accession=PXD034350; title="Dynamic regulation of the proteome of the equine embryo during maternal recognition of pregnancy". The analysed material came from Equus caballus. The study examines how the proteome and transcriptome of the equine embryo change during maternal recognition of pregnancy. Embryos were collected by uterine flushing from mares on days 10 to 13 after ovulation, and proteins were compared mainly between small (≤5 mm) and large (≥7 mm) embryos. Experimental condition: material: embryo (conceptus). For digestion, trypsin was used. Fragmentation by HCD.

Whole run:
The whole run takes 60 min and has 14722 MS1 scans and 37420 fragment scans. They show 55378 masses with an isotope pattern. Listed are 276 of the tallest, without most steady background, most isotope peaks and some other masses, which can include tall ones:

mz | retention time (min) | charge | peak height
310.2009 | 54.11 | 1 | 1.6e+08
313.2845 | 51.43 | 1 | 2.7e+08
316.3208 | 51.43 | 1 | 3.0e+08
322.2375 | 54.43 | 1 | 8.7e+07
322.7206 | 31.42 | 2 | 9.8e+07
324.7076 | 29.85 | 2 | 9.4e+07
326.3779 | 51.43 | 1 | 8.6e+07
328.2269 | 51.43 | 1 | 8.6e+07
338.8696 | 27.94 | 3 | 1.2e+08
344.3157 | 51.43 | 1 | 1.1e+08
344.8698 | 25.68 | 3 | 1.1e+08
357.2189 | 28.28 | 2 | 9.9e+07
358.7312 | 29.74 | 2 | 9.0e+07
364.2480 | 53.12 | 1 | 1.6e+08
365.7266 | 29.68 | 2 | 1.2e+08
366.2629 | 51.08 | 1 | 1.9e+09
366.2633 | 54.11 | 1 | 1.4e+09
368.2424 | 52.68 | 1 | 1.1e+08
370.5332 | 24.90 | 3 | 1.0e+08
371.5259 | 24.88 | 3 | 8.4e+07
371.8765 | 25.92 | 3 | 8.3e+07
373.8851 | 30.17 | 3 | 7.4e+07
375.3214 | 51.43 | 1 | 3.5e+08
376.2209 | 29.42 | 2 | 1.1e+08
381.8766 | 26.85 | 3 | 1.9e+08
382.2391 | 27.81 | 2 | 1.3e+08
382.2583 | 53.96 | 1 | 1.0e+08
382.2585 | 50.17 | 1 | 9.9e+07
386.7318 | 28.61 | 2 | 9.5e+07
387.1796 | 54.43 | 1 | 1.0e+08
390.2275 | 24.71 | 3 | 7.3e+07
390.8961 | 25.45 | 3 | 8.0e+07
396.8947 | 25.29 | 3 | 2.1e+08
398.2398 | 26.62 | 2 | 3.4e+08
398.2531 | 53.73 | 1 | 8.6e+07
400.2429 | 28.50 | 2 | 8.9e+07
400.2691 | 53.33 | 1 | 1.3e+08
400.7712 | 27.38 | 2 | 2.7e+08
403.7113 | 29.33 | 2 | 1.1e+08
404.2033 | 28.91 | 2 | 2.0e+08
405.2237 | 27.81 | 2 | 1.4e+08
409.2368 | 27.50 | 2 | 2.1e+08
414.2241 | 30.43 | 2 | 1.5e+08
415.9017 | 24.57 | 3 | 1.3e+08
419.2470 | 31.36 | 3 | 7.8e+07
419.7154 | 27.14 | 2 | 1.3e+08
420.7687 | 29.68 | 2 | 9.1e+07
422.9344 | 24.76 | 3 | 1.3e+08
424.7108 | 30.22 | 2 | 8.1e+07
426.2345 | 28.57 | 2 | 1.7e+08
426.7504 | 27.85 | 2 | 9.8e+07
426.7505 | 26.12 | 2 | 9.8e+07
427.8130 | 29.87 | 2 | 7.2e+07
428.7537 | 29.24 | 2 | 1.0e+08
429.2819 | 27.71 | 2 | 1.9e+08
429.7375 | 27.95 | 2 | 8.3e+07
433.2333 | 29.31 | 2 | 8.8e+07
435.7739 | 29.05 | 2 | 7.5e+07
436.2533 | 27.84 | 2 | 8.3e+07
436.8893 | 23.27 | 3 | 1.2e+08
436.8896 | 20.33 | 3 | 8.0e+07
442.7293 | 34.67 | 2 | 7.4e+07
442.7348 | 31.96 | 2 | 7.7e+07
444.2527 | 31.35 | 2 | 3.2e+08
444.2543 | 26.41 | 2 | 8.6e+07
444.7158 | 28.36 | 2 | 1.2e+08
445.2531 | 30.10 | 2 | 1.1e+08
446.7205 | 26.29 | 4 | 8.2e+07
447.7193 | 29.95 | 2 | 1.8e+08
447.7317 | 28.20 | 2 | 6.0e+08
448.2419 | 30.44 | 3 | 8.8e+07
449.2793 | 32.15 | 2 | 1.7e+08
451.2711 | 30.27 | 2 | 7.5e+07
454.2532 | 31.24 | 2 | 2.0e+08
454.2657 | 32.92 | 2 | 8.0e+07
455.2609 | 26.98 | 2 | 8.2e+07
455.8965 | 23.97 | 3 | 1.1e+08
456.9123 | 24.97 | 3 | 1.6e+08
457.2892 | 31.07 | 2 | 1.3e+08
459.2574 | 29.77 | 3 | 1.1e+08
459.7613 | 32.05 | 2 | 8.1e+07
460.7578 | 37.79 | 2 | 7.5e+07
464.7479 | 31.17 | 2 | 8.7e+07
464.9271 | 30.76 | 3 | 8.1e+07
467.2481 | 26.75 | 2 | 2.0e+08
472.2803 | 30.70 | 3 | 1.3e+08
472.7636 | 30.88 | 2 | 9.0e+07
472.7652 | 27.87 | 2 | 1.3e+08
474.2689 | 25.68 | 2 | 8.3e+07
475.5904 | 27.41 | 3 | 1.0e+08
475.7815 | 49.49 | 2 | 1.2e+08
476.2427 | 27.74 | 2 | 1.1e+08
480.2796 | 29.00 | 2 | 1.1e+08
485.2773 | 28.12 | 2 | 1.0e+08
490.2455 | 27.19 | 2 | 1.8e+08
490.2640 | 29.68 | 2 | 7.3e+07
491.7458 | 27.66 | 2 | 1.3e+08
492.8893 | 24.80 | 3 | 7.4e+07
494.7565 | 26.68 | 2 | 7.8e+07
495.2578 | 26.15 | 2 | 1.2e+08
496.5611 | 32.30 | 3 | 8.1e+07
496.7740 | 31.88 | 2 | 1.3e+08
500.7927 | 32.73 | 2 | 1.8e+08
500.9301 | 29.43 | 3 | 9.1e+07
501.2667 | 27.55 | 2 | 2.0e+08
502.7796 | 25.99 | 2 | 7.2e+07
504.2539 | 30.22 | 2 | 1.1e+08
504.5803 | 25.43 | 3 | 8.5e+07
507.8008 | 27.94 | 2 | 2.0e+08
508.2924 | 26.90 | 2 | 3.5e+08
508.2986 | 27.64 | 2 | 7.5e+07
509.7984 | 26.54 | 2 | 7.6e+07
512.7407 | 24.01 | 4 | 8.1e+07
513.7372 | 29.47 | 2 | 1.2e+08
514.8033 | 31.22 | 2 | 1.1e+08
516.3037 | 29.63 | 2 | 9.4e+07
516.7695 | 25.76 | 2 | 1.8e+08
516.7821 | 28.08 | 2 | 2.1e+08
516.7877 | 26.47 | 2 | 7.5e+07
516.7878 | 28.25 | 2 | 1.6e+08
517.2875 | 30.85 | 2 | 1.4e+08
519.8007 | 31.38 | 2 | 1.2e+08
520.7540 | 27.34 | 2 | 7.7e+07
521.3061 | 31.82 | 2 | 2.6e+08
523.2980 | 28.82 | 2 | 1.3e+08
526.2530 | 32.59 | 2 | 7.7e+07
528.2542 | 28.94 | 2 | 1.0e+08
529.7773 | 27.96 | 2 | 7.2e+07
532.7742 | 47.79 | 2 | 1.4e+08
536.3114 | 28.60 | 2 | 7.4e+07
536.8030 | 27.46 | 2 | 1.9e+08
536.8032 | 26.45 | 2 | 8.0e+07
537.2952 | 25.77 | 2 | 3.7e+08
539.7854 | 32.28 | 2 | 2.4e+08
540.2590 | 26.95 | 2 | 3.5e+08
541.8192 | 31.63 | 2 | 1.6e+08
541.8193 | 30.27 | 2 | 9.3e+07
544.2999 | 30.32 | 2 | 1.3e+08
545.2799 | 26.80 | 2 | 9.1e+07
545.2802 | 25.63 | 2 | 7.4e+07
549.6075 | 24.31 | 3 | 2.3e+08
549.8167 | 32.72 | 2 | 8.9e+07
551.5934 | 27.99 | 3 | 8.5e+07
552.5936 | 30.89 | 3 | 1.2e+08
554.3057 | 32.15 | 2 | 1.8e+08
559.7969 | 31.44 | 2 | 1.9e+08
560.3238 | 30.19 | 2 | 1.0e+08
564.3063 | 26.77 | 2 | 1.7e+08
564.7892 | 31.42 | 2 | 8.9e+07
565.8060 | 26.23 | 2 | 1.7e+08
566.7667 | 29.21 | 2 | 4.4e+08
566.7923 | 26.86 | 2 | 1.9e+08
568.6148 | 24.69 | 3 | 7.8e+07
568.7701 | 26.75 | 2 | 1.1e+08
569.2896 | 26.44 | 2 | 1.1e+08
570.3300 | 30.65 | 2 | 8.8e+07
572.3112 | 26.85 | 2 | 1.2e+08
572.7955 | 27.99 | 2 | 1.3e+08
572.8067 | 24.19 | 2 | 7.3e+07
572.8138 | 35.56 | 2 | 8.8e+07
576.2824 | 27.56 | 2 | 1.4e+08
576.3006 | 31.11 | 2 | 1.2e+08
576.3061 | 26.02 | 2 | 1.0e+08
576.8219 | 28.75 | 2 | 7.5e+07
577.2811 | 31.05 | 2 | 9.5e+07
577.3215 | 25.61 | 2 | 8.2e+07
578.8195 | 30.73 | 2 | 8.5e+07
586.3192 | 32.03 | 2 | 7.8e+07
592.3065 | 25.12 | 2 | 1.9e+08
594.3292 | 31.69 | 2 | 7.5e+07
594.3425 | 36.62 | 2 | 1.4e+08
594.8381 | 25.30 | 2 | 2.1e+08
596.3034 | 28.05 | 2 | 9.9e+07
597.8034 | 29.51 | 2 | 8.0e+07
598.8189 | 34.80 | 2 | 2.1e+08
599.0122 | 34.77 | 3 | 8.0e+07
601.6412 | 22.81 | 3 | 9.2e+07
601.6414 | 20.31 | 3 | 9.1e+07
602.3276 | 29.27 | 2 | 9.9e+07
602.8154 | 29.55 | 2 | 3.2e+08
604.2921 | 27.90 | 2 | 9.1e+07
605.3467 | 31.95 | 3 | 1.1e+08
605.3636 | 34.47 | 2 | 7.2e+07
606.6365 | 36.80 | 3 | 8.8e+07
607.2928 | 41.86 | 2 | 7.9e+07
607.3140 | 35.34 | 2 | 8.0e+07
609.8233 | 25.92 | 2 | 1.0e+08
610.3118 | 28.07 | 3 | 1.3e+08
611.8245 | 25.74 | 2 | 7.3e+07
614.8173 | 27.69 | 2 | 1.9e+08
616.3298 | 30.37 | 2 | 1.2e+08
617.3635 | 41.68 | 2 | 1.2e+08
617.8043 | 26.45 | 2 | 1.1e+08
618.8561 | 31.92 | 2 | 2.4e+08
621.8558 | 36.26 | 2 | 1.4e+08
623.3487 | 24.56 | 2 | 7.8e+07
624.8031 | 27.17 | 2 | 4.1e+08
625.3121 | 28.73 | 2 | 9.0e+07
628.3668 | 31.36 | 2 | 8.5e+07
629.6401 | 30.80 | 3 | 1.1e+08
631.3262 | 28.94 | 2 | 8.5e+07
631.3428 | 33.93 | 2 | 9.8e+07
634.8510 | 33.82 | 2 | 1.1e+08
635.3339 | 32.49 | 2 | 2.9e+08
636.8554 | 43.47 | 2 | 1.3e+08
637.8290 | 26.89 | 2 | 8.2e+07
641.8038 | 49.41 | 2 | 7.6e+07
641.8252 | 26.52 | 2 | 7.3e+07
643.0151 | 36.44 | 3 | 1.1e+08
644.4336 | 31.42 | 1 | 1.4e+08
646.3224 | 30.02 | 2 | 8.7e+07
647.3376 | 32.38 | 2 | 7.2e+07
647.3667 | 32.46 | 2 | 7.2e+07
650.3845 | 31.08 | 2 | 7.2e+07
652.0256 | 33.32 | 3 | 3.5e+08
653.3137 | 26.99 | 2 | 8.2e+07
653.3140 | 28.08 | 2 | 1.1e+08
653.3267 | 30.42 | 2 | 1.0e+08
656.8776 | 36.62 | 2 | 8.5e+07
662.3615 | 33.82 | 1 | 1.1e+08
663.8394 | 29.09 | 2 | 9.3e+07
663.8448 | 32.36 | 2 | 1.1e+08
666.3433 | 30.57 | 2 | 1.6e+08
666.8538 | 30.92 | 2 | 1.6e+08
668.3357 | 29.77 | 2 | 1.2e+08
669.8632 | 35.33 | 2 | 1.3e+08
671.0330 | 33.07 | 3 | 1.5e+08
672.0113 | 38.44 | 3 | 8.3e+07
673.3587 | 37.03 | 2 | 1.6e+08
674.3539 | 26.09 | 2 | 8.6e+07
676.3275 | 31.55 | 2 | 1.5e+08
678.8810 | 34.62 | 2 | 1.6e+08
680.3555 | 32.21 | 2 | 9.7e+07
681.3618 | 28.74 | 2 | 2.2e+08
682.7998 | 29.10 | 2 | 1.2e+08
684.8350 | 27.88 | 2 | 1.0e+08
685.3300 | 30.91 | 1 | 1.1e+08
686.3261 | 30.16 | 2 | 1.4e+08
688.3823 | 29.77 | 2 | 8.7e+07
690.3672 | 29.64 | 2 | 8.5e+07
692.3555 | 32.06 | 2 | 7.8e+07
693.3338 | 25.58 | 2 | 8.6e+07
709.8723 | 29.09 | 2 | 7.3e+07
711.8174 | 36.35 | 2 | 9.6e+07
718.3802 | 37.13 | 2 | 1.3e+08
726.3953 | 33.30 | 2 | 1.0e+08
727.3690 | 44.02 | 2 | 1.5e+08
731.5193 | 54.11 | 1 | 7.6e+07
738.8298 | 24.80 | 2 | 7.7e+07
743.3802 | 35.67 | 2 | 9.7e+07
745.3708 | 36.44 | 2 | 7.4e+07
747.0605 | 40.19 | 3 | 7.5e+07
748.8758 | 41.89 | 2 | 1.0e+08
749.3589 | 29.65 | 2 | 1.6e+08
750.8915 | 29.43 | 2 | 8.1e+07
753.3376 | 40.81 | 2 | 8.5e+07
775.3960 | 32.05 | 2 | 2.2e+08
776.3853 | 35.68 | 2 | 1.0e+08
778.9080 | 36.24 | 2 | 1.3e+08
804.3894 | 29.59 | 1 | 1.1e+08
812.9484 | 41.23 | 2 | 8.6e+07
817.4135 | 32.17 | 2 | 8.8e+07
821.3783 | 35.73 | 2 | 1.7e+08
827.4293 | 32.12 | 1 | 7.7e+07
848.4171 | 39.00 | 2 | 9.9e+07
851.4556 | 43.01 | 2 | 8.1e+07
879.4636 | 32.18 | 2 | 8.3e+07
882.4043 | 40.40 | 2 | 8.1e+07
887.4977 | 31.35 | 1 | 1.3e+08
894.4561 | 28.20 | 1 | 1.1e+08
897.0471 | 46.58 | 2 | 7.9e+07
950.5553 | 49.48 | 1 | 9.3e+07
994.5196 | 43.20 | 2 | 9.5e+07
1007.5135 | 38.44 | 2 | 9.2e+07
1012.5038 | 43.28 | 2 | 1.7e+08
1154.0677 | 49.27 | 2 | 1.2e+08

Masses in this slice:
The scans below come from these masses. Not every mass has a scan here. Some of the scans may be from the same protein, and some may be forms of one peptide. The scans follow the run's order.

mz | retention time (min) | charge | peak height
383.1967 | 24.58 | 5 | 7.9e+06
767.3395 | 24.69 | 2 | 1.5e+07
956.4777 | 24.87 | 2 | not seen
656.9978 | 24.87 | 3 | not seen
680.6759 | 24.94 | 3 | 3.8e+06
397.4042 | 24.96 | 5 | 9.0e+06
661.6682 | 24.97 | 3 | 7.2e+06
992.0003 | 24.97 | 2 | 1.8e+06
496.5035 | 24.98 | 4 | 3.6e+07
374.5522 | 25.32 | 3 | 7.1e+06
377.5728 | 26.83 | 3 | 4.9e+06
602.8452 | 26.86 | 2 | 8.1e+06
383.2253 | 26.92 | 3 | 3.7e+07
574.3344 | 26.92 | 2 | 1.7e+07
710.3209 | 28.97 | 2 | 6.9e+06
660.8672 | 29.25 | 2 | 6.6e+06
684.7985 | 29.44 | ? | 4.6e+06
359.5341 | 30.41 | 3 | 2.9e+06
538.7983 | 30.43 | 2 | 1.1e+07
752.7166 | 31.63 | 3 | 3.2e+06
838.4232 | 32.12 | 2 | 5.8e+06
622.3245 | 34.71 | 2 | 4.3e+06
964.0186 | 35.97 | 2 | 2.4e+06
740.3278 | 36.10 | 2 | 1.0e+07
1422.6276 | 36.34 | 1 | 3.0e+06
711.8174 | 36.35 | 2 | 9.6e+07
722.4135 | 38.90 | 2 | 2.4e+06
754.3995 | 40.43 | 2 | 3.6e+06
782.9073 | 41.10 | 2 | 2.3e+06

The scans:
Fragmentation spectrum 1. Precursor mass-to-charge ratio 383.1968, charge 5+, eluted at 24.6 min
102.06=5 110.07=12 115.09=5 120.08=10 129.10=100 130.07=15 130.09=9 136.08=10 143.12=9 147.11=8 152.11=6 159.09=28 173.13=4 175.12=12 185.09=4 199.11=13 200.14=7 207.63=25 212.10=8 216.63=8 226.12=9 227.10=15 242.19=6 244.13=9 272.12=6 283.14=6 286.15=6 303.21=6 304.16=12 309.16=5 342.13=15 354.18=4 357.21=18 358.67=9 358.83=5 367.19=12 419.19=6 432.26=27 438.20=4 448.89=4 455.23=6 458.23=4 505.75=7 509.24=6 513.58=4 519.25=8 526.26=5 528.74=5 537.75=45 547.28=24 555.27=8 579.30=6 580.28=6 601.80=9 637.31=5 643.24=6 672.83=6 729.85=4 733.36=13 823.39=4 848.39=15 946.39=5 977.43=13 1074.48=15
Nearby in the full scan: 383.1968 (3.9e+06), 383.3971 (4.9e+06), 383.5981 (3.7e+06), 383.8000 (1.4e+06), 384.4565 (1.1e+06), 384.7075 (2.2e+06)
Fragment matches: none
Hits: unknown

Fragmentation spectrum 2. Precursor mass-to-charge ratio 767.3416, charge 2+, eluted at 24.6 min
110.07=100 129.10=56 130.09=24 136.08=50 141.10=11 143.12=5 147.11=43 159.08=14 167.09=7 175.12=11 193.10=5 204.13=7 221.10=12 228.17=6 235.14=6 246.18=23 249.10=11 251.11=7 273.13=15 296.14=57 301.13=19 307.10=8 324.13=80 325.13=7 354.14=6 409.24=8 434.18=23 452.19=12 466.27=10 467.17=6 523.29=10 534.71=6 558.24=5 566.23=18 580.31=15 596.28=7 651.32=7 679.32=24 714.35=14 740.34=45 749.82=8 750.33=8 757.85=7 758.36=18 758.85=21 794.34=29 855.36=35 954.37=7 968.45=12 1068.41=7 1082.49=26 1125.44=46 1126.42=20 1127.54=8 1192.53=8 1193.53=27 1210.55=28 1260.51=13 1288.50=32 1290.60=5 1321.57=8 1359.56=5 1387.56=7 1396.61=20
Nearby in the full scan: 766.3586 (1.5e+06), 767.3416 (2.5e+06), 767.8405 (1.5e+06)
Fragment matches:
y1	147.11
y2	246.18
y3	409.24
y4	466.27
y5	523.29
y6	580.31
y7	740.34
y8	855.36
y9	968.45
y10	1082.49
y11	1210.55
y12	1396.61
b2	324.13
b3	452.19
b4	566.23
b5	679.32
b6	794.34
b7	954.37
b9	1068.41
b9^2	534.71
b10	1125.44
b11	1288.50
b12	1387.56
y1-18	129.10
y1-17	130.09
y2-18	228.17
y11-18	1192.53
y11-17	1193.53
b3-18	434.18
a2	296.14
a5	651.32
a11	1260.51
H immonium	110.07
Y immonium	136.08
Hits:
* HE[Carbamidomethyl]QNIDC[Carbamidomethyl]GGGYVK	75%
* H[Carbamidomethyl]EQNIDC[Carbamidomethyl]GGGYVK	15%
From: Calreticulin (A0A9L0RBQ7)

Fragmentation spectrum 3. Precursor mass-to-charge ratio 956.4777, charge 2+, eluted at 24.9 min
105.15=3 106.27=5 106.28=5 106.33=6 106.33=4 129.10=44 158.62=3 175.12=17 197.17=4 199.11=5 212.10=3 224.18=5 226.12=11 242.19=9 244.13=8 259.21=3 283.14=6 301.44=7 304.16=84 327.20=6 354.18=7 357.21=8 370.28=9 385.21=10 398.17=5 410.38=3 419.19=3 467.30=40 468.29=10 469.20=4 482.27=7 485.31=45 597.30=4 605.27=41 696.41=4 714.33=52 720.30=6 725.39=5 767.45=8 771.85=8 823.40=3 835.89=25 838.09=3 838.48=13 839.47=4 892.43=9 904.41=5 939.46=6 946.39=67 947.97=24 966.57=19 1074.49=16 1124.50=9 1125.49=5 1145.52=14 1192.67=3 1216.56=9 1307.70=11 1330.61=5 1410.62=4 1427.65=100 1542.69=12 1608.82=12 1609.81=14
Fragment matches:
y1	175.12
y2	304.16
y3	419.19
y4	605.27
y5	720.30
y7	946.39
y8	1074.49
y9	1145.52
y10	1216.56
y11	1330.61
y12	1427.65
y12^2	714.33
y13	1542.69
y13^2	771.85
y14^2	835.89
y15^2	892.43
b2	242.19
b3	370.28
b4	485.31
b6	696.41
b7	767.45
b8	838.48
b9	966.57
b11	1192.67
b12	1307.70
b14	1608.82
y12-17	1410.62
b2-18	224.18
b4-18	467.30
p-17^2	947.97
int(PN)	212.10
int(KD)	244.13
int(PNA)	283.14
int(PNAA)	354.18
int(IKD)	357.21
int(DPNA)	398.17
int(PNAAK)	482.27
b14+i	1609.81
Hits:
* KIKDPNAAKPEDWDER	99%
From: Calreticulin (A0A9L0RBQ7)

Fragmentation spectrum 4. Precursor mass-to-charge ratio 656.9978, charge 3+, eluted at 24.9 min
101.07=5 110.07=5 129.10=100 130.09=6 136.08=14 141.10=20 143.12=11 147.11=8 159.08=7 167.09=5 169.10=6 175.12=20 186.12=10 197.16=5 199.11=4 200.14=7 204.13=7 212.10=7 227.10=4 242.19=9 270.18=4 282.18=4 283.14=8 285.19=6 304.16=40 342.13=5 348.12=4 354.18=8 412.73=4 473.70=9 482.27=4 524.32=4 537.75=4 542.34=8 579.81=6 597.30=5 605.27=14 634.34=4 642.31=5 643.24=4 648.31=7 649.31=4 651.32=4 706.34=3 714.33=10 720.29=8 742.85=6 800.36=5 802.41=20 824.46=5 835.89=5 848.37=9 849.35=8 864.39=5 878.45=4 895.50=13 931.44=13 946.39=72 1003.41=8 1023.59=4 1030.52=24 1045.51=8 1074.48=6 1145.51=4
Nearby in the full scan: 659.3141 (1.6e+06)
Compared with scan 3, this peptide measures about 57.03 Da heavier. The peaks in common include scan 3's y1, y2, y4, y5, y7, y8, y9 and y12^2. Moved by the same mass, divided by the ion's charge: that scan's b4 to 542.34, b8 to 895.50, b9 to 1023.59, y13^2 to 800.36, y14^2 to 864.39.
Fragment matches:
y1	175.12
y2	304.16
y4	605.27
y5	720.29
y6	849.35
y7	946.39
y7^2	473.70
y8	1074.48
y8^2	537.75
y9	1145.51
y12^2	714.33
y13^2	800.36
y14^2	864.39
b2	242.19
b4	542.34
b7	824.46
b7^2	412.73
b8	895.50
b9	1023.59
b4-18	524.32
p-17^3	651.32
int(PNA)	283.14
int(PED)	342.13
int(PNAA)	354.18
int(PNAAK)	482.27
int(PEDWD)	643.24
Hits:
* KIKD[Carbamidomethyl]PNAAKPEDWDER	65%
From: Calreticulin (A0A9L0RBQ7), if the peptide is right

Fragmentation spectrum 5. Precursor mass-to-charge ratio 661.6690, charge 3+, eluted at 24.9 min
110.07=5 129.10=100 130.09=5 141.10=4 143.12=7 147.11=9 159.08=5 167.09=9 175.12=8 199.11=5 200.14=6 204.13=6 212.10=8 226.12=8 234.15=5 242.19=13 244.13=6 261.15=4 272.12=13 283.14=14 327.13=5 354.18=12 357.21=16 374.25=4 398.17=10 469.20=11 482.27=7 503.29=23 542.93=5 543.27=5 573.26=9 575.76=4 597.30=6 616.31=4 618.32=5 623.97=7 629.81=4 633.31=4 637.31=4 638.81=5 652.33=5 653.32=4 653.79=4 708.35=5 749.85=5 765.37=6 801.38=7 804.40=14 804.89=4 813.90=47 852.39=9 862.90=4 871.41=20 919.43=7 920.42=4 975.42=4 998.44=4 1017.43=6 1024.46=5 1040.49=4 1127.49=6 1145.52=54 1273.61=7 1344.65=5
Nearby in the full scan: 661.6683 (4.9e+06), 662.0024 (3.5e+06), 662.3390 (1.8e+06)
Fragment matches:
y1	147.11
y3	374.25
y4	503.29
y5	618.32
y6	804.40
y7	919.43
y9	1145.52
y9^2	573.26
y10	1273.61
y10^2	637.31
y11	1344.65
y12^2	708.35
y13^2	765.37
y14^2	813.90
y14^3	542.93
y15^2	871.41
y16^3	623.97
b2	242.19
b3	357.21
y1-18	129.10
y1-17	130.09
y2-18	200.14
y14-18^2	804.89
y15-17^2	862.90
int(PN)	212.10
int(KD)	244.13
int(PNA)	283.14
int(DPN)	327.13
int(PNAA)	354.18
int(DPNA)	398.17
int(PNAAK)	482.27
y14^3+i	543.27
Hits:
* IKDPNAAKPEDWDERAK	99%
From: Calreticulin (A0A9L0RBQ7)

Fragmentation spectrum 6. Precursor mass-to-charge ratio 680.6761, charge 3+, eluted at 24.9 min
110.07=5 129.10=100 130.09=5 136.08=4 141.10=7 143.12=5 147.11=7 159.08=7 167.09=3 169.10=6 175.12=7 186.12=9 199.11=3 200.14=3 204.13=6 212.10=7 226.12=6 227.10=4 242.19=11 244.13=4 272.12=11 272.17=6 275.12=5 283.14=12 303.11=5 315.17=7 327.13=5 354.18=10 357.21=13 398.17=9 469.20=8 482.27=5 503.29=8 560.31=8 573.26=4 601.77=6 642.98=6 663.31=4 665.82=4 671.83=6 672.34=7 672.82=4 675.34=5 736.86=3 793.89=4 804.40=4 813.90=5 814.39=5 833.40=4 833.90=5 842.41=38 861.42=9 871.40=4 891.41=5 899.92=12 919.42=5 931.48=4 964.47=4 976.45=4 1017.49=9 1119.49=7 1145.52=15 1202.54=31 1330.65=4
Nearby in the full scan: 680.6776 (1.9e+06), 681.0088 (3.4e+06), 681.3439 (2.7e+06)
Fragment matches:
y1	147.11
y4	503.29
y5	675.34
y6	861.42
y7	976.45
y9	1202.54
y9^2	601.77
y10	1330.65
y10^2	665.82
y12^2	736.86
y13^2	793.89
y14^2	842.41
y15^2	899.92
y16^3	642.98
b2	242.19
b3	357.21
b14^2	833.90
y1-18	129.10
y1-17	130.09
y2-18	200.14
y14-18^2	833.40
y15-17^2	891.41
int(PNA)	283.14
int(DPN)	327.13
int(PNAA)	354.18
int(DPNA)	398.17
int(PNAAK)	482.27
Hits:
* IKDPNAAKPEDWD[Carbamidomethyl]ERAK	35%
* IKDPNAAKPEDWDE[Carbamidomethyl]RAK	35%
From: Calreticulin (A0A9L0RBQ7), if the peptide is right

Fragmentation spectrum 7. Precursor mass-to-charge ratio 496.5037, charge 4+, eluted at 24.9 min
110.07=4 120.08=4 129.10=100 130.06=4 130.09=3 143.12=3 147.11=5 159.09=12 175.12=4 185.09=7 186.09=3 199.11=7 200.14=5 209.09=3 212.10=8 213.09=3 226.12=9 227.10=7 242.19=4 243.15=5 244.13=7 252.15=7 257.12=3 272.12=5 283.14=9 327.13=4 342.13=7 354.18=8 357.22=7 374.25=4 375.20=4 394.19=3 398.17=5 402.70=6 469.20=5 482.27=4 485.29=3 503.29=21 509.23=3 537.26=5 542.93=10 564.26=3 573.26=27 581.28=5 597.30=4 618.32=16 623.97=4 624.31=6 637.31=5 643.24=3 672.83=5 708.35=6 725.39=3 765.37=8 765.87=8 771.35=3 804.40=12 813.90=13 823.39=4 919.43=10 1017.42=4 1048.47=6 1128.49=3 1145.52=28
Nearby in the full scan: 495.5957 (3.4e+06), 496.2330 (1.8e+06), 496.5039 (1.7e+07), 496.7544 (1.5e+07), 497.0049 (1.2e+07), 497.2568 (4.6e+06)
Same neutral mass as scan 5, at another charge and at about the same time. Shared peaks include that scan's y9, y9^2, y10^2, y12^2, y13^2, y14^2, y14^3 and y16^3.
Fragment matches:
y1	147.11
y3	374.25
y4	503.29
y4^2	252.15
y5	618.32
y6	804.40
y6^2	402.70
y7	919.43
y8	1048.47
y9	1145.52
y9^2	573.26
y10^2	637.31
y11^2	672.83
y12^2	708.35
y13^2	765.37
y14^2	813.90
y14^3	542.93
y15^3	581.28
y16^3	623.97
b2	242.19
b3	357.22
b14^3	537.26
y1-18	129.10
y1-17	130.09
y2-18	200.14
y4-18	485.29
y4-18^2	243.15
y6-17^2	394.19
y9-17	1128.49
y9-18^2	564.26
int(DP-28)	185.09
int(NA)	186.09
int(PE-28)	199.11
int(PE-18)	209.09
int(PN)	212.10
int(DP)	213.09
int(PE)	227.10
int(KD)	244.13
int(NAA)	257.12
int(PNA)	283.14
int(DPN)	327.13
int(PED)	342.13
int(PNAA)	354.18
int(DPNA)	398.17
int(PNAAK)	482.27
int(PEDWD)	643.24
W immonium	159.09
y16^3+i	624.31
y13^2+i	765.87
Hits:
* IKDPNAAKPEDWDERAK	99%
From: Calreticulin (A0A9L0RBQ7)

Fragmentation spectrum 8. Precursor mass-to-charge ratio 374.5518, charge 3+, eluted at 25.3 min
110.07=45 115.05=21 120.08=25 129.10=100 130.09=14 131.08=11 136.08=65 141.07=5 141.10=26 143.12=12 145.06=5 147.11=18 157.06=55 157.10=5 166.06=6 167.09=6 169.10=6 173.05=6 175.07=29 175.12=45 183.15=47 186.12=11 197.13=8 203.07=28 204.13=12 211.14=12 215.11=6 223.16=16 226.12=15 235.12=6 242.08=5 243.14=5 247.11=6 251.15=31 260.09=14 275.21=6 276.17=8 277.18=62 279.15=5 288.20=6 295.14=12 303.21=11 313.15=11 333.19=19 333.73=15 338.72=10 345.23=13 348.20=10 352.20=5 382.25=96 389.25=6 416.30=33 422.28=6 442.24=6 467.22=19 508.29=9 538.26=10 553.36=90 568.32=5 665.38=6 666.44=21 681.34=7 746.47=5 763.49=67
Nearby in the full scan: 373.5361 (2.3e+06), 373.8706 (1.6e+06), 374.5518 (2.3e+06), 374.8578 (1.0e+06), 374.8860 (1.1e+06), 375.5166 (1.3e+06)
Fragment matches:
y1	175.12
y2	303.21
y3	416.30
y4	553.36
y4^2	277.18
y5	666.44
y5^2	333.73
y6	763.49
y6^2	382.25
b2	203.07
b3	260.09
y6-17	746.47
b3-18	242.08
a2	175.07
int(GV-28)	129.10
int(DG-28)	145.06
int(GV)	157.10
int(DG)	173.05
int(PI-28)	183.15
int(VP)	197.13
int(PI)	211.14
int(IH-28)	223.16
int(IH)	251.15
int(PIH)	348.20
H immonium	110.07
Hits:
* SDGVPIHLKR	99%
From: Cytochrome c oxidase subunit 7A2 like (COX7A2L, F7CBF8)

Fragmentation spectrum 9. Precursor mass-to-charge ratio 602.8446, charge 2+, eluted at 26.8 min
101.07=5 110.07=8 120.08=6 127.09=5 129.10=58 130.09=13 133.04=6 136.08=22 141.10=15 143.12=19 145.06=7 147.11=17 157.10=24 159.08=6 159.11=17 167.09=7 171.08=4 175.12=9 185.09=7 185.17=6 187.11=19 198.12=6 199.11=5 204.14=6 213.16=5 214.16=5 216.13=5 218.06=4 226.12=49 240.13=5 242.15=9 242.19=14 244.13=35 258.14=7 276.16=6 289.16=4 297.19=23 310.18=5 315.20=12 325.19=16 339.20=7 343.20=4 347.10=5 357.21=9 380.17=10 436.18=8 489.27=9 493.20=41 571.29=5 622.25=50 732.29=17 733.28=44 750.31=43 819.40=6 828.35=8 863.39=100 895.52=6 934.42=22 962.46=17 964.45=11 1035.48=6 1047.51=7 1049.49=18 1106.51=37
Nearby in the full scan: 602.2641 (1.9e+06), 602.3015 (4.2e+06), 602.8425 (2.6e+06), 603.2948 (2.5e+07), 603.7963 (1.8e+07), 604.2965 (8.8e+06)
Fragment matches:
y1	147.11
y2	310.18
y4	571.29
y7^2	489.27
b7	895.52
y1-18	129.10
y1-17	130.09
H immonium	110.07
F immonium	120.08
Y immonium	136.08
Hits:
* KVH[Carbamidomethyl]VIFNYK	40%
From: Calreticulin (A0A9L0RBQ7), if the peptide is right

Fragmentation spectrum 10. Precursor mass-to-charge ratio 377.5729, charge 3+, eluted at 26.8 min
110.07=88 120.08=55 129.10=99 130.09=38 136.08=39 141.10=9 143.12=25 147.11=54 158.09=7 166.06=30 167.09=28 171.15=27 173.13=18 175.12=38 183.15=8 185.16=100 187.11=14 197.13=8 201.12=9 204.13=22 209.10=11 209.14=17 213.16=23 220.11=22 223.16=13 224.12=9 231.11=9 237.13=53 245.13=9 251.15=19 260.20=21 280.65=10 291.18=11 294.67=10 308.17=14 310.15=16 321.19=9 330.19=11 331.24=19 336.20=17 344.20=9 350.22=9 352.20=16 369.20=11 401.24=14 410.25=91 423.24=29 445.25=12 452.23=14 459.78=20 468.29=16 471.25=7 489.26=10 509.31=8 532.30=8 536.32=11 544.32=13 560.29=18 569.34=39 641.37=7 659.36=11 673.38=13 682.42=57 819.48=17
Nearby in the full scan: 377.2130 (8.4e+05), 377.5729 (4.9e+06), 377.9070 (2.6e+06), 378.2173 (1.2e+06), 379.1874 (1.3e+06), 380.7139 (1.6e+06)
Fragment matches:
y1	147.11
y2	260.20
y3	331.24
y4	468.29
y5	569.34
y6	682.42
y7	819.48
y7^2	410.25
y8^2	459.78
y9^2	509.31
b2	213.16
y1-18	129.10
y1-17	130.09
y7-18^2	401.24
a2	185.16
int(HA)	209.10
int(VH-28)	209.14
int(HL-28)	223.16
int(VH)	237.13
int(HL)	251.15
int(THA)	310.15
int(VVH)	336.20
int(VHL)	350.22
int(HLT)	352.20
int(LTHA)	423.24
int(HLTH)	489.26
H immonium	110.07
Hits:
* LVVHLTHALK	99%
From: Acetyl-CoA acetyltransferase, mitochondrial (ACAT1, F7CE45)

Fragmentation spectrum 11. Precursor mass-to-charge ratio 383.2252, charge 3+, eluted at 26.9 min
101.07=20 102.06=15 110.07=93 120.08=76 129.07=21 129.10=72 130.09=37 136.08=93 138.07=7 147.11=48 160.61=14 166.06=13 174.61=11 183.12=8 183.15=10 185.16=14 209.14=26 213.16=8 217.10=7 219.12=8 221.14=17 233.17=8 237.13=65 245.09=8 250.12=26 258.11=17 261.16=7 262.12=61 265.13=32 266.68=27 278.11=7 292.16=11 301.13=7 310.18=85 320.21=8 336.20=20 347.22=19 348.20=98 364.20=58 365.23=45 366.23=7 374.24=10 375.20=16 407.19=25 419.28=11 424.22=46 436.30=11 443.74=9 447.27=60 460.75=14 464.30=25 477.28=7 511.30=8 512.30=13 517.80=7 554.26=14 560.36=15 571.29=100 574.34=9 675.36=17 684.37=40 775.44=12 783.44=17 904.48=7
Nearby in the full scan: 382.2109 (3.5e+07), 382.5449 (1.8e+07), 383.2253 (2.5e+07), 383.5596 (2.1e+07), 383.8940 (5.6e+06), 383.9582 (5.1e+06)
Fragment matches:
y1	147.11
y2	310.18
y3	424.22
y4	571.29
y5	684.37
y6	783.44
y7^2	460.75
b3	365.23
b4	464.30
y1-18	129.10
y1-17	130.09
y2-18	292.16
y3-17	407.19
y4-17	554.26
b3-18	347.22
b3-17	348.20
b3-17^2	174.61
b4-17	447.27
b5-17	560.36
a4	436.30
int(VI-28)	185.16
int(VH-28)	209.14
int(VI)	213.16
int(IF-28)	233.17
int(VH)	237.13
int(NY-28)	250.12
int(IF)	261.16
int(FN)	262.12
int(NY)	278.11
int(VHV)	336.20
int(IFN)	375.20
H immonium	110.07
F immonium	120.08
Y immonium	136.08
Hits:
* KVHVIFNYK	99%
From: Calreticulin (A0A9L0RBQ7)

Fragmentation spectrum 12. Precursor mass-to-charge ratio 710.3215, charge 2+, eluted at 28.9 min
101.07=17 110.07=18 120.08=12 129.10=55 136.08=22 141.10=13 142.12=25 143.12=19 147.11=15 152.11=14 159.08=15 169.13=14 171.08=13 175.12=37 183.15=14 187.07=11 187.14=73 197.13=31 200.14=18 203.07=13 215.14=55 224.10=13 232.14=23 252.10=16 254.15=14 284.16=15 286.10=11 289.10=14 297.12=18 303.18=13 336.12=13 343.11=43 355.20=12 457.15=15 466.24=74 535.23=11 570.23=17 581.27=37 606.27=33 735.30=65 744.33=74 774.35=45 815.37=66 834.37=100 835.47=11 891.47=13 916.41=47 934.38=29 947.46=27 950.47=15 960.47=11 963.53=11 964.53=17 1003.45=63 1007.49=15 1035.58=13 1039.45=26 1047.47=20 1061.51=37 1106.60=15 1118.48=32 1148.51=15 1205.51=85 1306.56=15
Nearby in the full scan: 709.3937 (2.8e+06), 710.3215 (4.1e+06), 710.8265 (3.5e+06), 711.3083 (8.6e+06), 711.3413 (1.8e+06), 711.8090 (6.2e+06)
Fragment matches:
y1	175.12
y2	232.14
y3	303.18
y4	466.24
y5	581.27
y6	744.33
y7	815.37
y8	916.41
y9	1003.45
y10	1118.48
y11	1205.51
y12	1306.56
b2	215.14
b2-18	197.13
b3-18	284.16
a2	187.14
int(SD)	203.07
Y immonium	136.08
Hits:
* LTSDSTAYDYAGR	99%
From: Cytochrome c oxidase subunit 7A2 like (COX7A2L, F7CBF8)

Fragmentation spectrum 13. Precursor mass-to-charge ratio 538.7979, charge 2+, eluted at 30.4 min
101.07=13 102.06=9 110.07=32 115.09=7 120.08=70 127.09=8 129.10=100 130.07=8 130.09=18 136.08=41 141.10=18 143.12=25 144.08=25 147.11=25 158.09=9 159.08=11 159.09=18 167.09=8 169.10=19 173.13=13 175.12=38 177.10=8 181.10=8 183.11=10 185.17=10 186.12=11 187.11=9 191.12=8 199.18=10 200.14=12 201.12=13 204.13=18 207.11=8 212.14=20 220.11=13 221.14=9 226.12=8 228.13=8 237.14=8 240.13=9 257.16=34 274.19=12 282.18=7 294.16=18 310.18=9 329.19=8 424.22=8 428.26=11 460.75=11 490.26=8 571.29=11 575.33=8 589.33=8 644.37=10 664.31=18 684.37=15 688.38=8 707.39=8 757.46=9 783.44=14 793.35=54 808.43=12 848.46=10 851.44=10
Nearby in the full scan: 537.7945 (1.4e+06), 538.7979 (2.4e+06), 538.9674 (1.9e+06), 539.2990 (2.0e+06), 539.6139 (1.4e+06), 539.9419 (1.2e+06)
Against scan 11, the neutral mass is about 71.07 Da lighter. Recurring here: scan 11's y1, y2, y3, y4, y5, y6 and y7^2. Shifted by that mass: scan 11's b3 to 294.16 (b2 here).
Fragment matches:
y1	147.11
y2	310.18
y3	424.22
y4	571.29
y5	684.37
y6	783.44
y7^2	460.75
b2	294.16
y1-17	130.09
a1	129.10
H immonium	110.07
F immonium	120.08
Y immonium	136.08
Hits:
* [Carbamidomethyl]-VHVIFNYK	85%
From: Calreticulin (A0A9L0RBQ7)

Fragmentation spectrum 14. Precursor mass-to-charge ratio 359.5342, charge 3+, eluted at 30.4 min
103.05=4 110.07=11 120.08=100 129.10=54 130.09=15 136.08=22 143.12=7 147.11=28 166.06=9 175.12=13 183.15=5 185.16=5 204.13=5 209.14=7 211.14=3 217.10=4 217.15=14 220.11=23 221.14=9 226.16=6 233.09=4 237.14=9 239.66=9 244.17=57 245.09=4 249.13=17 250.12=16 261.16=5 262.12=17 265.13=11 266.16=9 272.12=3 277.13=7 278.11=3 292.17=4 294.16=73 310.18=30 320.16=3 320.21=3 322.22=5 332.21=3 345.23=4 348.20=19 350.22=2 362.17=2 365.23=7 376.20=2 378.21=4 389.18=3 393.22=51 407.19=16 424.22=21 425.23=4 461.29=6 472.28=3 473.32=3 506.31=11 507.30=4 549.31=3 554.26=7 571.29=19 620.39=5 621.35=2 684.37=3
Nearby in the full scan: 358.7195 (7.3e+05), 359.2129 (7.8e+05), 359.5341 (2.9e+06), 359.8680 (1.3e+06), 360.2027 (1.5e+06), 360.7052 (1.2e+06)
Fragment matches:
y1	147.11
y2	310.18
y3	424.22
y4	571.29
y5	684.37
b2	294.16
b3	393.22
b4	506.31
y1-17	130.09
y2-18	292.17
y3-17	407.19
y4-17	554.26
a1	129.10
a2	266.16
a3	365.23
int(HV-28)	209.14
int(HV)	237.14
int(FN)	262.12
int(HVI)	350.22
H immonium	110.07
F immonium	120.08
Y immonium	136.08
Hits:
* [Carbamidomethyl]-VHVIFNYK	45%
* VH[Carbamidomethyl]VIFNYK	30%
From: Calreticulin (A0A9L0RBQ7), if the peptide is right

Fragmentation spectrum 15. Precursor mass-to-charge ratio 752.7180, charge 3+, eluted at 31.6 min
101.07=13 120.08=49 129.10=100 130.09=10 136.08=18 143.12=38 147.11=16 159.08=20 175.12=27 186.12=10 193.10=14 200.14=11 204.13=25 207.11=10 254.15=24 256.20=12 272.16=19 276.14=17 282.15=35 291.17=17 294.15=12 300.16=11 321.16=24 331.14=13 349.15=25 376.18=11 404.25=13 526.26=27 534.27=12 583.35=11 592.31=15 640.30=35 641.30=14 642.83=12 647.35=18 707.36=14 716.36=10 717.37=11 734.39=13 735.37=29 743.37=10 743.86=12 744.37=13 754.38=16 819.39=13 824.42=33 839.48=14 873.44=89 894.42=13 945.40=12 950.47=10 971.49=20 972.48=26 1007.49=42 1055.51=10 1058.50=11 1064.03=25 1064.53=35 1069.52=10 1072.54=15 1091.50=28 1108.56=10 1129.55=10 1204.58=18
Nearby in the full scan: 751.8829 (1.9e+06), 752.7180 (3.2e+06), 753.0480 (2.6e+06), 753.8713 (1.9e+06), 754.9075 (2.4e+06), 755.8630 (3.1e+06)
Fragment matches:
y1	175.12
y4	526.26
y5	640.30
y7	824.42
y8	971.49
y9	1072.54
y16^2	950.47
y17^2	1007.49
y18^2	1064.03
b10^2	592.31
b11^2	642.83
b12^2	716.36
y9-17	1055.51
b12-18^2	707.36
b13-17^2	743.37
Q immonium	101.07
F immonium	120.08
Y immonium	136.08
y18^2+i	1064.53
Hits:
* KLNIARDEQDTFAINSYTR at M+1	99%
From: Acetyl-CoA acetyltransferase, mitochondrial (ACAT1, F7CE45)

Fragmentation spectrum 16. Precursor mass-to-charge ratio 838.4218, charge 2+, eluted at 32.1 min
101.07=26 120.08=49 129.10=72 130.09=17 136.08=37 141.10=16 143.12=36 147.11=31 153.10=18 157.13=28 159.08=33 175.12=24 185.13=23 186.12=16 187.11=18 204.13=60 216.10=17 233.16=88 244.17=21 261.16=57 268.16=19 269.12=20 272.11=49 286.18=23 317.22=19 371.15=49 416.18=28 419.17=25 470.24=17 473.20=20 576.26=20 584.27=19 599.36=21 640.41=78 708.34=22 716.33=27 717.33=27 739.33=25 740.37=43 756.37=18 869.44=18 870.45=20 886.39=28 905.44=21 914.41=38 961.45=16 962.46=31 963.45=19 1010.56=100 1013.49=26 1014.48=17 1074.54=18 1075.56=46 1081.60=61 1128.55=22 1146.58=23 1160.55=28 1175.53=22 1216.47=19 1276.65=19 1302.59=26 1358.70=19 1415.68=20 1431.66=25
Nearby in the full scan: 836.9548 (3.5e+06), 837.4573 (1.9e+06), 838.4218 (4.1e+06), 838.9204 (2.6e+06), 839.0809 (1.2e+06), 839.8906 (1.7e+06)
Fragment matches:
y1	147.11
y5	576.26
y6	739.33
y7	886.39
y11	1302.59
y12	1415.68
y12^2	708.34
b2	261.16
y1-18	129.10
y1-17	130.09
b13-18^2	756.37
a2	233.16
Q immonium	101.07
F immonium	120.08
Y immonium	136.08
Hits:
* FILSSGK[Carbamidomethyl]FYGDQEK	65%
From: Calreticulin (A0A9L0RBQ7), if the peptide is right

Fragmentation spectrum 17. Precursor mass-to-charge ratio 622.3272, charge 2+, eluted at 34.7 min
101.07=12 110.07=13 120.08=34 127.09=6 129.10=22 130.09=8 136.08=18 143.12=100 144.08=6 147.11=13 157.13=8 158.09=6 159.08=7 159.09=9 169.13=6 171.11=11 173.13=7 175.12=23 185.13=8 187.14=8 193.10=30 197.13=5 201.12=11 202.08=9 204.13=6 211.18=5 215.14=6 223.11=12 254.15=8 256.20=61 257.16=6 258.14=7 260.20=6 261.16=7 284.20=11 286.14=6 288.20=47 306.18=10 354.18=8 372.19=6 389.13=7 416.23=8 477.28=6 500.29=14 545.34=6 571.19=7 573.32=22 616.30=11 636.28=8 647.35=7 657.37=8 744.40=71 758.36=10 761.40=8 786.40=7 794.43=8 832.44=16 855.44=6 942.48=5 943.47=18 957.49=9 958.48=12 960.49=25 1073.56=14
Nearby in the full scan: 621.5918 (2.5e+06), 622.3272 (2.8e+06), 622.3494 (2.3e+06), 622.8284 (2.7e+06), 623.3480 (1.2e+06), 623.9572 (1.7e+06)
Fragment matches:
y1	175.12
y2	288.20
y4	500.29
y5	647.35
y6	744.40
b2	171.11
b3	258.14
b4	372.19
y1-17	158.09
y7-17	855.44
b4-18	354.18
a2	143.12
Q immonium	101.07
F immonium	120.08
Hits:
* GISNQPFPDLR	99%
From: 26S proteasome non-ATPase regulatory subunit 5 (PSMD5, F7BBH3)

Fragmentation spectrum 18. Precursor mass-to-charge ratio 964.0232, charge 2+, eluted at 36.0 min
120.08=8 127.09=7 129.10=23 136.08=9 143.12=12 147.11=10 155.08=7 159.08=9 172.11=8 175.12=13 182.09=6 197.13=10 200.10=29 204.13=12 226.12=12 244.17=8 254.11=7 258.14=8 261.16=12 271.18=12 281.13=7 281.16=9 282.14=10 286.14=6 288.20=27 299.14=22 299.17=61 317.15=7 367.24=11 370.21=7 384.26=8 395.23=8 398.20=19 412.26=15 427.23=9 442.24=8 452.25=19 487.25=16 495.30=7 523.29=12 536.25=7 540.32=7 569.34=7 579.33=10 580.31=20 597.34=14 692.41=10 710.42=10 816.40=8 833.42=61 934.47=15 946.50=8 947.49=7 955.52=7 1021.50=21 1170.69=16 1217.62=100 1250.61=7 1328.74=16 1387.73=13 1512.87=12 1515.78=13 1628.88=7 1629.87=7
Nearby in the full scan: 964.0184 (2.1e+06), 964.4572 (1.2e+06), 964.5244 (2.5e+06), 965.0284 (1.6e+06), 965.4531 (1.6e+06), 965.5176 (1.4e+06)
Fragment matches:
y1	147.11
y2	261.16
y7	833.42
y8	934.47
y9	1021.50
y11	1217.62
y13	1387.73
y15	1515.78
y16	1628.88
b2	200.10
b3	299.17
b4	412.26
b6	540.32
b7	597.34
b8	710.42
y1-18	129.10
y7-17	816.40
b2-18	182.09
b3-18	281.16
b3-17	282.14
b4-17	395.23
b5-17	452.25
b6-17	523.29
b7-18	579.33
b7-17	580.31
b8-18	692.41
a2	172.11
a3	271.18
a4	384.26
a7	569.34
p-17^2	955.52
int(PV)	197.13
int(STP)	286.14
y16+i	1629.87
Hits:
* QAVLGAGLPVSTPC[Carbamidomethyl]TTINK	99%
From: Acetyl-CoA acetyltransferase, mitochondrial (ACAT1, F7CE45)

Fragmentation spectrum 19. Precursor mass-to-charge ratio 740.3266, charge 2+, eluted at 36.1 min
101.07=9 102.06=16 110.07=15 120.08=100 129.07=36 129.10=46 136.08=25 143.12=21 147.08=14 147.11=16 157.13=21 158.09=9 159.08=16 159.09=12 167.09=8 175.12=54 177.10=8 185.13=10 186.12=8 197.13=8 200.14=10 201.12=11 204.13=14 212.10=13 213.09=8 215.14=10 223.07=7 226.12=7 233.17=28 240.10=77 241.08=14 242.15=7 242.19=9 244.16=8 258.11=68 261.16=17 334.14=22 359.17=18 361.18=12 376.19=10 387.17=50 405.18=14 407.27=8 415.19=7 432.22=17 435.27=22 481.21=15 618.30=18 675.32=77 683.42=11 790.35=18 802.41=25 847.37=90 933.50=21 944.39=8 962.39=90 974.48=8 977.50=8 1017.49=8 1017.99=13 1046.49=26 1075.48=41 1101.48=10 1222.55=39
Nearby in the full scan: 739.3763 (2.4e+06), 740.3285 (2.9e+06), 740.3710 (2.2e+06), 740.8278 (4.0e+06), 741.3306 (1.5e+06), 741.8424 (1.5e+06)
Fragment matches:
y1	175.12
y2	361.18
y3	432.22
y4	618.30
y5	675.32
y6	790.35
y7	847.37
y8	962.39
y9	1075.48
y10	1222.55
b2	258.11
b3	405.18
y1-17	158.09
y3-17	415.19
y8-18	944.39
b2-18	240.10
b2-17	241.08
b3-18	387.17
a1	102.06
int(FL-28)	233.17
int(FL)	261.16
int(FLD)	376.19
Q immonium	101.07
F immonium	120.08
W immonium	159.09
Hits:
* EQFLDGDGWAE[Carbamidomethyl]R	90%
From: Calreticulin (A0A9L0RBQ7)

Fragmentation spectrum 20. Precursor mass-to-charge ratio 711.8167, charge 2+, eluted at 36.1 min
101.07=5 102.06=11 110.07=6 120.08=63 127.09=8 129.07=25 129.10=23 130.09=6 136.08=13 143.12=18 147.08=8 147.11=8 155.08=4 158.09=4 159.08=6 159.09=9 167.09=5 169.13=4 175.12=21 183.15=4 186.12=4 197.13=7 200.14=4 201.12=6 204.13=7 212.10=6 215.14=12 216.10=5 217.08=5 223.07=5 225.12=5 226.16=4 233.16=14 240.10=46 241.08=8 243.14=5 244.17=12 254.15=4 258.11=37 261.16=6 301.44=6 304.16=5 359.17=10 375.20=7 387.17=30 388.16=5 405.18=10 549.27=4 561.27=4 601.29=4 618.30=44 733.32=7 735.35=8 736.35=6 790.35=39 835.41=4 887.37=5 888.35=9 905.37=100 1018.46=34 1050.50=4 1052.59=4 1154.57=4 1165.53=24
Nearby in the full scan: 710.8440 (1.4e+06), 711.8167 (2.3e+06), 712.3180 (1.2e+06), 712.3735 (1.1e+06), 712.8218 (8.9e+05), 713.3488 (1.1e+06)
Against scan 19, this peptide measures about 57.02 Da lighter. Shared peaks include that scan's b2, b3 and y1. Moved by the same mass: that scan's y2 to 304.16, y3 to 375.20, y4 to 561.27, y5 to 618.30, y6 to 733.32.
Fragment matches:
y1	175.12
y2	304.16
y3	375.20
y4	561.27
y5	618.30
y6	733.32
y7	790.35
y8	905.37
y9	1018.46
y10	1165.53
b2	258.11
b3	405.18
y1-17	158.09
y8-18	887.37
y8-17	888.35
b2-18	240.10
b2-17	241.08
b3-18	387.17
a1	102.06
int(FL-28)	233.16
int(FL)	261.16
Q immonium	101.07
F immonium	120.08
W immonium	159.09
Hits:
* EQFLDGDGWAER	99%
From: Calreticulin (A0A9L0RBQ7)

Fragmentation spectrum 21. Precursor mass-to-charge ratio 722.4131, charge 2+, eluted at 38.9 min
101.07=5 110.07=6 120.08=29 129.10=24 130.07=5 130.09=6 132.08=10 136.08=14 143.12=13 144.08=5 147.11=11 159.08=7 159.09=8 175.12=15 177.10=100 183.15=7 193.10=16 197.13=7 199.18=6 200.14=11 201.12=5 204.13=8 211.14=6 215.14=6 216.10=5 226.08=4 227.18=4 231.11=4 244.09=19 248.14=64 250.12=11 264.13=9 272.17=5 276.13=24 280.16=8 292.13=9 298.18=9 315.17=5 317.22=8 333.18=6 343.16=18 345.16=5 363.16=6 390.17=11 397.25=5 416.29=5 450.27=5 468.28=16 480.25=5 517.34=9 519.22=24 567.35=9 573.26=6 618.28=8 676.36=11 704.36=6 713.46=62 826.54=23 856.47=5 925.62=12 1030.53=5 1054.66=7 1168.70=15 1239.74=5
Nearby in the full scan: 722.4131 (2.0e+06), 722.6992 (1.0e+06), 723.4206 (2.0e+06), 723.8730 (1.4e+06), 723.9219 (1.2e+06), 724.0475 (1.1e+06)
Fragment matches:
y1	147.11
y3	317.22
y4	416.29
y5	517.34
y7	713.46
y8	826.54
y9	925.62
y10	1054.66
y11	1168.70
y12	1239.74
b2	276.13
b3	390.17
b4	519.22
b5	618.28
y1-18	129.10
y1-17	130.09
a1	177.10
a2	248.14
int(IP-28)	183.15
int(PV)	197.13
int(VT)	201.12
int(IP)	211.14
int(NE-28)	216.10
int(NE-18)	226.08
int(NE)	244.09
int(PVT-18)	280.16
int(PVT)	298.18
int(NEV)	343.16
int(PVTV)	397.25
int(PVTVA)	468.28
int(PVTVAV)	567.35
F immonium	120.08
Hits:
* [Carbamidomethyl]-FANEVIPVTVAVK	85%
From: Acetyl-CoA acetyltransferase, mitochondrial (ACAT1, F7CE45)

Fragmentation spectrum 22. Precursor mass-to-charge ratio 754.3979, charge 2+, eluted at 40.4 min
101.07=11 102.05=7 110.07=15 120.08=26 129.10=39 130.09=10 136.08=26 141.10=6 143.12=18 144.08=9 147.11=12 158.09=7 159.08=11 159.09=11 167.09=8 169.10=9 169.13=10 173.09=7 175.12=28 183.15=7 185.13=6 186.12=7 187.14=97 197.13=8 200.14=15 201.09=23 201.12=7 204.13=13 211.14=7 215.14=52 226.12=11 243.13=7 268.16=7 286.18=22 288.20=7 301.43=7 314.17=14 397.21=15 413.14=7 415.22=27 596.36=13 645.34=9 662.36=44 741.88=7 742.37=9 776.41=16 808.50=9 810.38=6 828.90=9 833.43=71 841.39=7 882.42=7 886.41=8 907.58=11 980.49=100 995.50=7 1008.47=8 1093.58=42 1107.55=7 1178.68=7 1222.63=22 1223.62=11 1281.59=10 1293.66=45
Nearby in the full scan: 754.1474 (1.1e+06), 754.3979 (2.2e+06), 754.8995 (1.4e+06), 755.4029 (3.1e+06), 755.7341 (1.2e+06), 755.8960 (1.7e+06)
Fragment matches:
y1	175.12
y2	288.20
y5	662.36
y6	776.41
y7	833.43
y8	980.49
y9	1093.58
y10	1222.63
y11	1293.66
b2	215.14
b3	286.18
b4	415.22
y1-17	158.09
y5-17	645.34
b2-18	197.13
b3-18	268.16
b4-18	397.21
a2	187.14
int(AE-28)	173.09
int(IA)	185.13
int(AE)	201.09
int(EI)	243.13
int(IAE)	314.17
E immonium	102.05
F immonium	120.08
Y immonium	136.08
Hits:
* TIAEIFGNPNYLR	99%
From: 26S proteasome non-ATPase regulatory subunit 5 (PSMD5, F7BBH3)

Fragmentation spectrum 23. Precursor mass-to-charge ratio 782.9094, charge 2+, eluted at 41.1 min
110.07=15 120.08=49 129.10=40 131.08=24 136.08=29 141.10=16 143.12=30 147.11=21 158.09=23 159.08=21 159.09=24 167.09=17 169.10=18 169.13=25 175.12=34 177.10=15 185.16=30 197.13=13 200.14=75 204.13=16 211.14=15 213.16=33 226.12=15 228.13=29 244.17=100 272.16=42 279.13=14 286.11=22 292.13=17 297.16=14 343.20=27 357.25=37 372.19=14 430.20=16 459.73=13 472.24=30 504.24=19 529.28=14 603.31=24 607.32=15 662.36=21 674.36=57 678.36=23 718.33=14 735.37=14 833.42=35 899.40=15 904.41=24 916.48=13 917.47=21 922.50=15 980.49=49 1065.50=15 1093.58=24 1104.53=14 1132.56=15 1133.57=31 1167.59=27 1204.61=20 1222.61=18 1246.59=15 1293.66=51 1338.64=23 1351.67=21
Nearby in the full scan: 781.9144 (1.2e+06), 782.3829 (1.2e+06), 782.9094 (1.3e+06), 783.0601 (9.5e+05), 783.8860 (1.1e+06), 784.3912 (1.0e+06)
Compared with scan 22, the neutral mass is about 57.02 Da heavier. Recurring here: that scan's y1, y5, y7, y8, y9, y10 and y11. Moved by the same mass: scan 22's b2 to 272.16, b3 to 343.20, b4 to 472.24.
Fragment matches:
y1	175.12
y5	662.36
y7	833.42
y8	980.49
y9	1093.58
y10	1222.61
y11	1293.66
b1	159.08
b2	272.16
b3	343.20
b4	472.24
y1-17	158.09
y10-18	1204.61
a1	131.08
a2	244.17
F immonium	120.08
Y immonium	136.08
Hits:
* [Carbamidomethyl]-TIAEIFGNPNYLR	80%
From: 26S proteasome non-ATPase regulatory subunit 5 (PSMD5, F7BBH3), if the peptide is right

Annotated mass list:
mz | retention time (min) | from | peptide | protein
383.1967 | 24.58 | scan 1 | not assigned | -
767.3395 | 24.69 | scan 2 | HE[Carbamidomethyl]QNIDC[Carbamidomethyl]GGGYVK (site uncertain) | Calreticulin (A0A9L0RBQ7)
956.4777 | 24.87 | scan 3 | KIKDPNAAKPEDWDER | Calreticulin (A0A9L0RBQ7)
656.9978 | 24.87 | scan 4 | KIKD[Carbamidomethyl]PNAAKPEDWDER (uncertain) | Calreticulin (A0A9L0RBQ7), if the peptide is right
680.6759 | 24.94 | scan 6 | IKDPNAAKPEDWD[Carbamidomethyl]ERAK (only a guess) | Calreticulin (A0A9L0RBQ7), if the peptide is right
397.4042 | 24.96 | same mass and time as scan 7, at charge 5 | IKDPNAAKPEDWDERAK | Calreticulin (A0A9L0RBQ7)
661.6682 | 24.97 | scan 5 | IKDPNAAKPEDWDERAK | Calreticulin (A0A9L0RBQ7)
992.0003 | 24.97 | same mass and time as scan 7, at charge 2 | IKDPNAAKPEDWDERAK | Calreticulin (A0A9L0RBQ7)
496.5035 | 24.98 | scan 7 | IKDPNAAKPEDWDERAK | Calreticulin (A0A9L0RBQ7)
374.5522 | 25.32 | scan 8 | SDGVPIHLKR | COX7A2L
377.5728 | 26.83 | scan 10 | LVVHLTHALK | ACAT1
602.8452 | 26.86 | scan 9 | KVH[Carbamidomethyl]VIFNYK (only a guess) | Calreticulin (A0A9L0RBQ7), if the peptide is right
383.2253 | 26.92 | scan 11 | KVHVIFNYK | Calreticulin (A0A9L0RBQ7)
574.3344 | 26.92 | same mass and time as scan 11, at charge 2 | KVHVIFNYK | Calreticulin (A0A9L0RBQ7)
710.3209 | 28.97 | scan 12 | LTSDSTAYDYAGR | COX7A2L
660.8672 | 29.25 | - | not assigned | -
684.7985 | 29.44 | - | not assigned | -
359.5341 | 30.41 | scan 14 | [Carbamidomethyl]-VHVIFNYK (only a guess) | Calreticulin (A0A9L0RBQ7), if the peptide is right
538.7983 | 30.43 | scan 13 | [Carbamidomethyl]-VHVIFNYK | Calreticulin (A0A9L0RBQ7)
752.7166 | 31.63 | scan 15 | KLNIARDEQDTFAINSYTR at M+1 | ACAT1
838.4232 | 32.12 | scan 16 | FILSSGK[Carbamidomethyl]FYGDQEK (uncertain) | Calreticulin (A0A9L0RBQ7), if the peptide is right
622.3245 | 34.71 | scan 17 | GISNQPFPDLR | PSMD5
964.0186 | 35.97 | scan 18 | QAVLGAGLPVSTPC[Carbamidomethyl]TTINK | ACAT1
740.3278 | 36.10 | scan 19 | EQFLDGDGWAE[Carbamidomethyl]R | Calreticulin (A0A9L0RBQ7)
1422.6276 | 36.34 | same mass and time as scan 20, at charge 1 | EQFLDGDGWAER | Calreticulin (A0A9L0RBQ7)
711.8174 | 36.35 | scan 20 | EQFLDGDGWAER | Calreticulin (A0A9L0RBQ7)
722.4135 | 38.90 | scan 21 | [Carbamidomethyl]-FANEVIPVTVAVK | ACAT1
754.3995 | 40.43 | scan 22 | TIAEIFGNPNYLR | PSMD5
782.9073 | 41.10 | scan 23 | [Carbamidomethyl]-TIAEIFGNPNYLR (uncertain) | PSMD5, if the peptide is right

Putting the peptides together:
- Scans 2, 3, 5, 7, 11, 13, 19 and 20: 6 peptides of Calreticulin (A0A9L0RBQ7). These scans cover residues 25-36, 99-111, 143-151 and 207-224 of its 412 residues. Scans 4, 6, 9, 14 and 16 may belong here too.
- Scans 8 and 12: 2 peptides of Cytochrome c oxidase subunit 7A2 like (COX7A2L, F7CBF8). These scans cover residues 59-71 and 84-93 of its 128 residues.
- Scans 10, 15, 18 and 21: 4 peptides of Acetyl-CoA acetyltransferase, mitochondrial (ACAT1, F7CE45). These scans cover residues 106-124, 203-221, 231-243 and 394-403 of its 427 residues.
- Scans 17 and 22: 2 peptides of 26S proteasome non-ATPase regulatory subunit 5 (PSMD5, F7BBH3). These scans cover residues 402-412 and 469-481 of its 505 residues. Scan 23 may belong here too.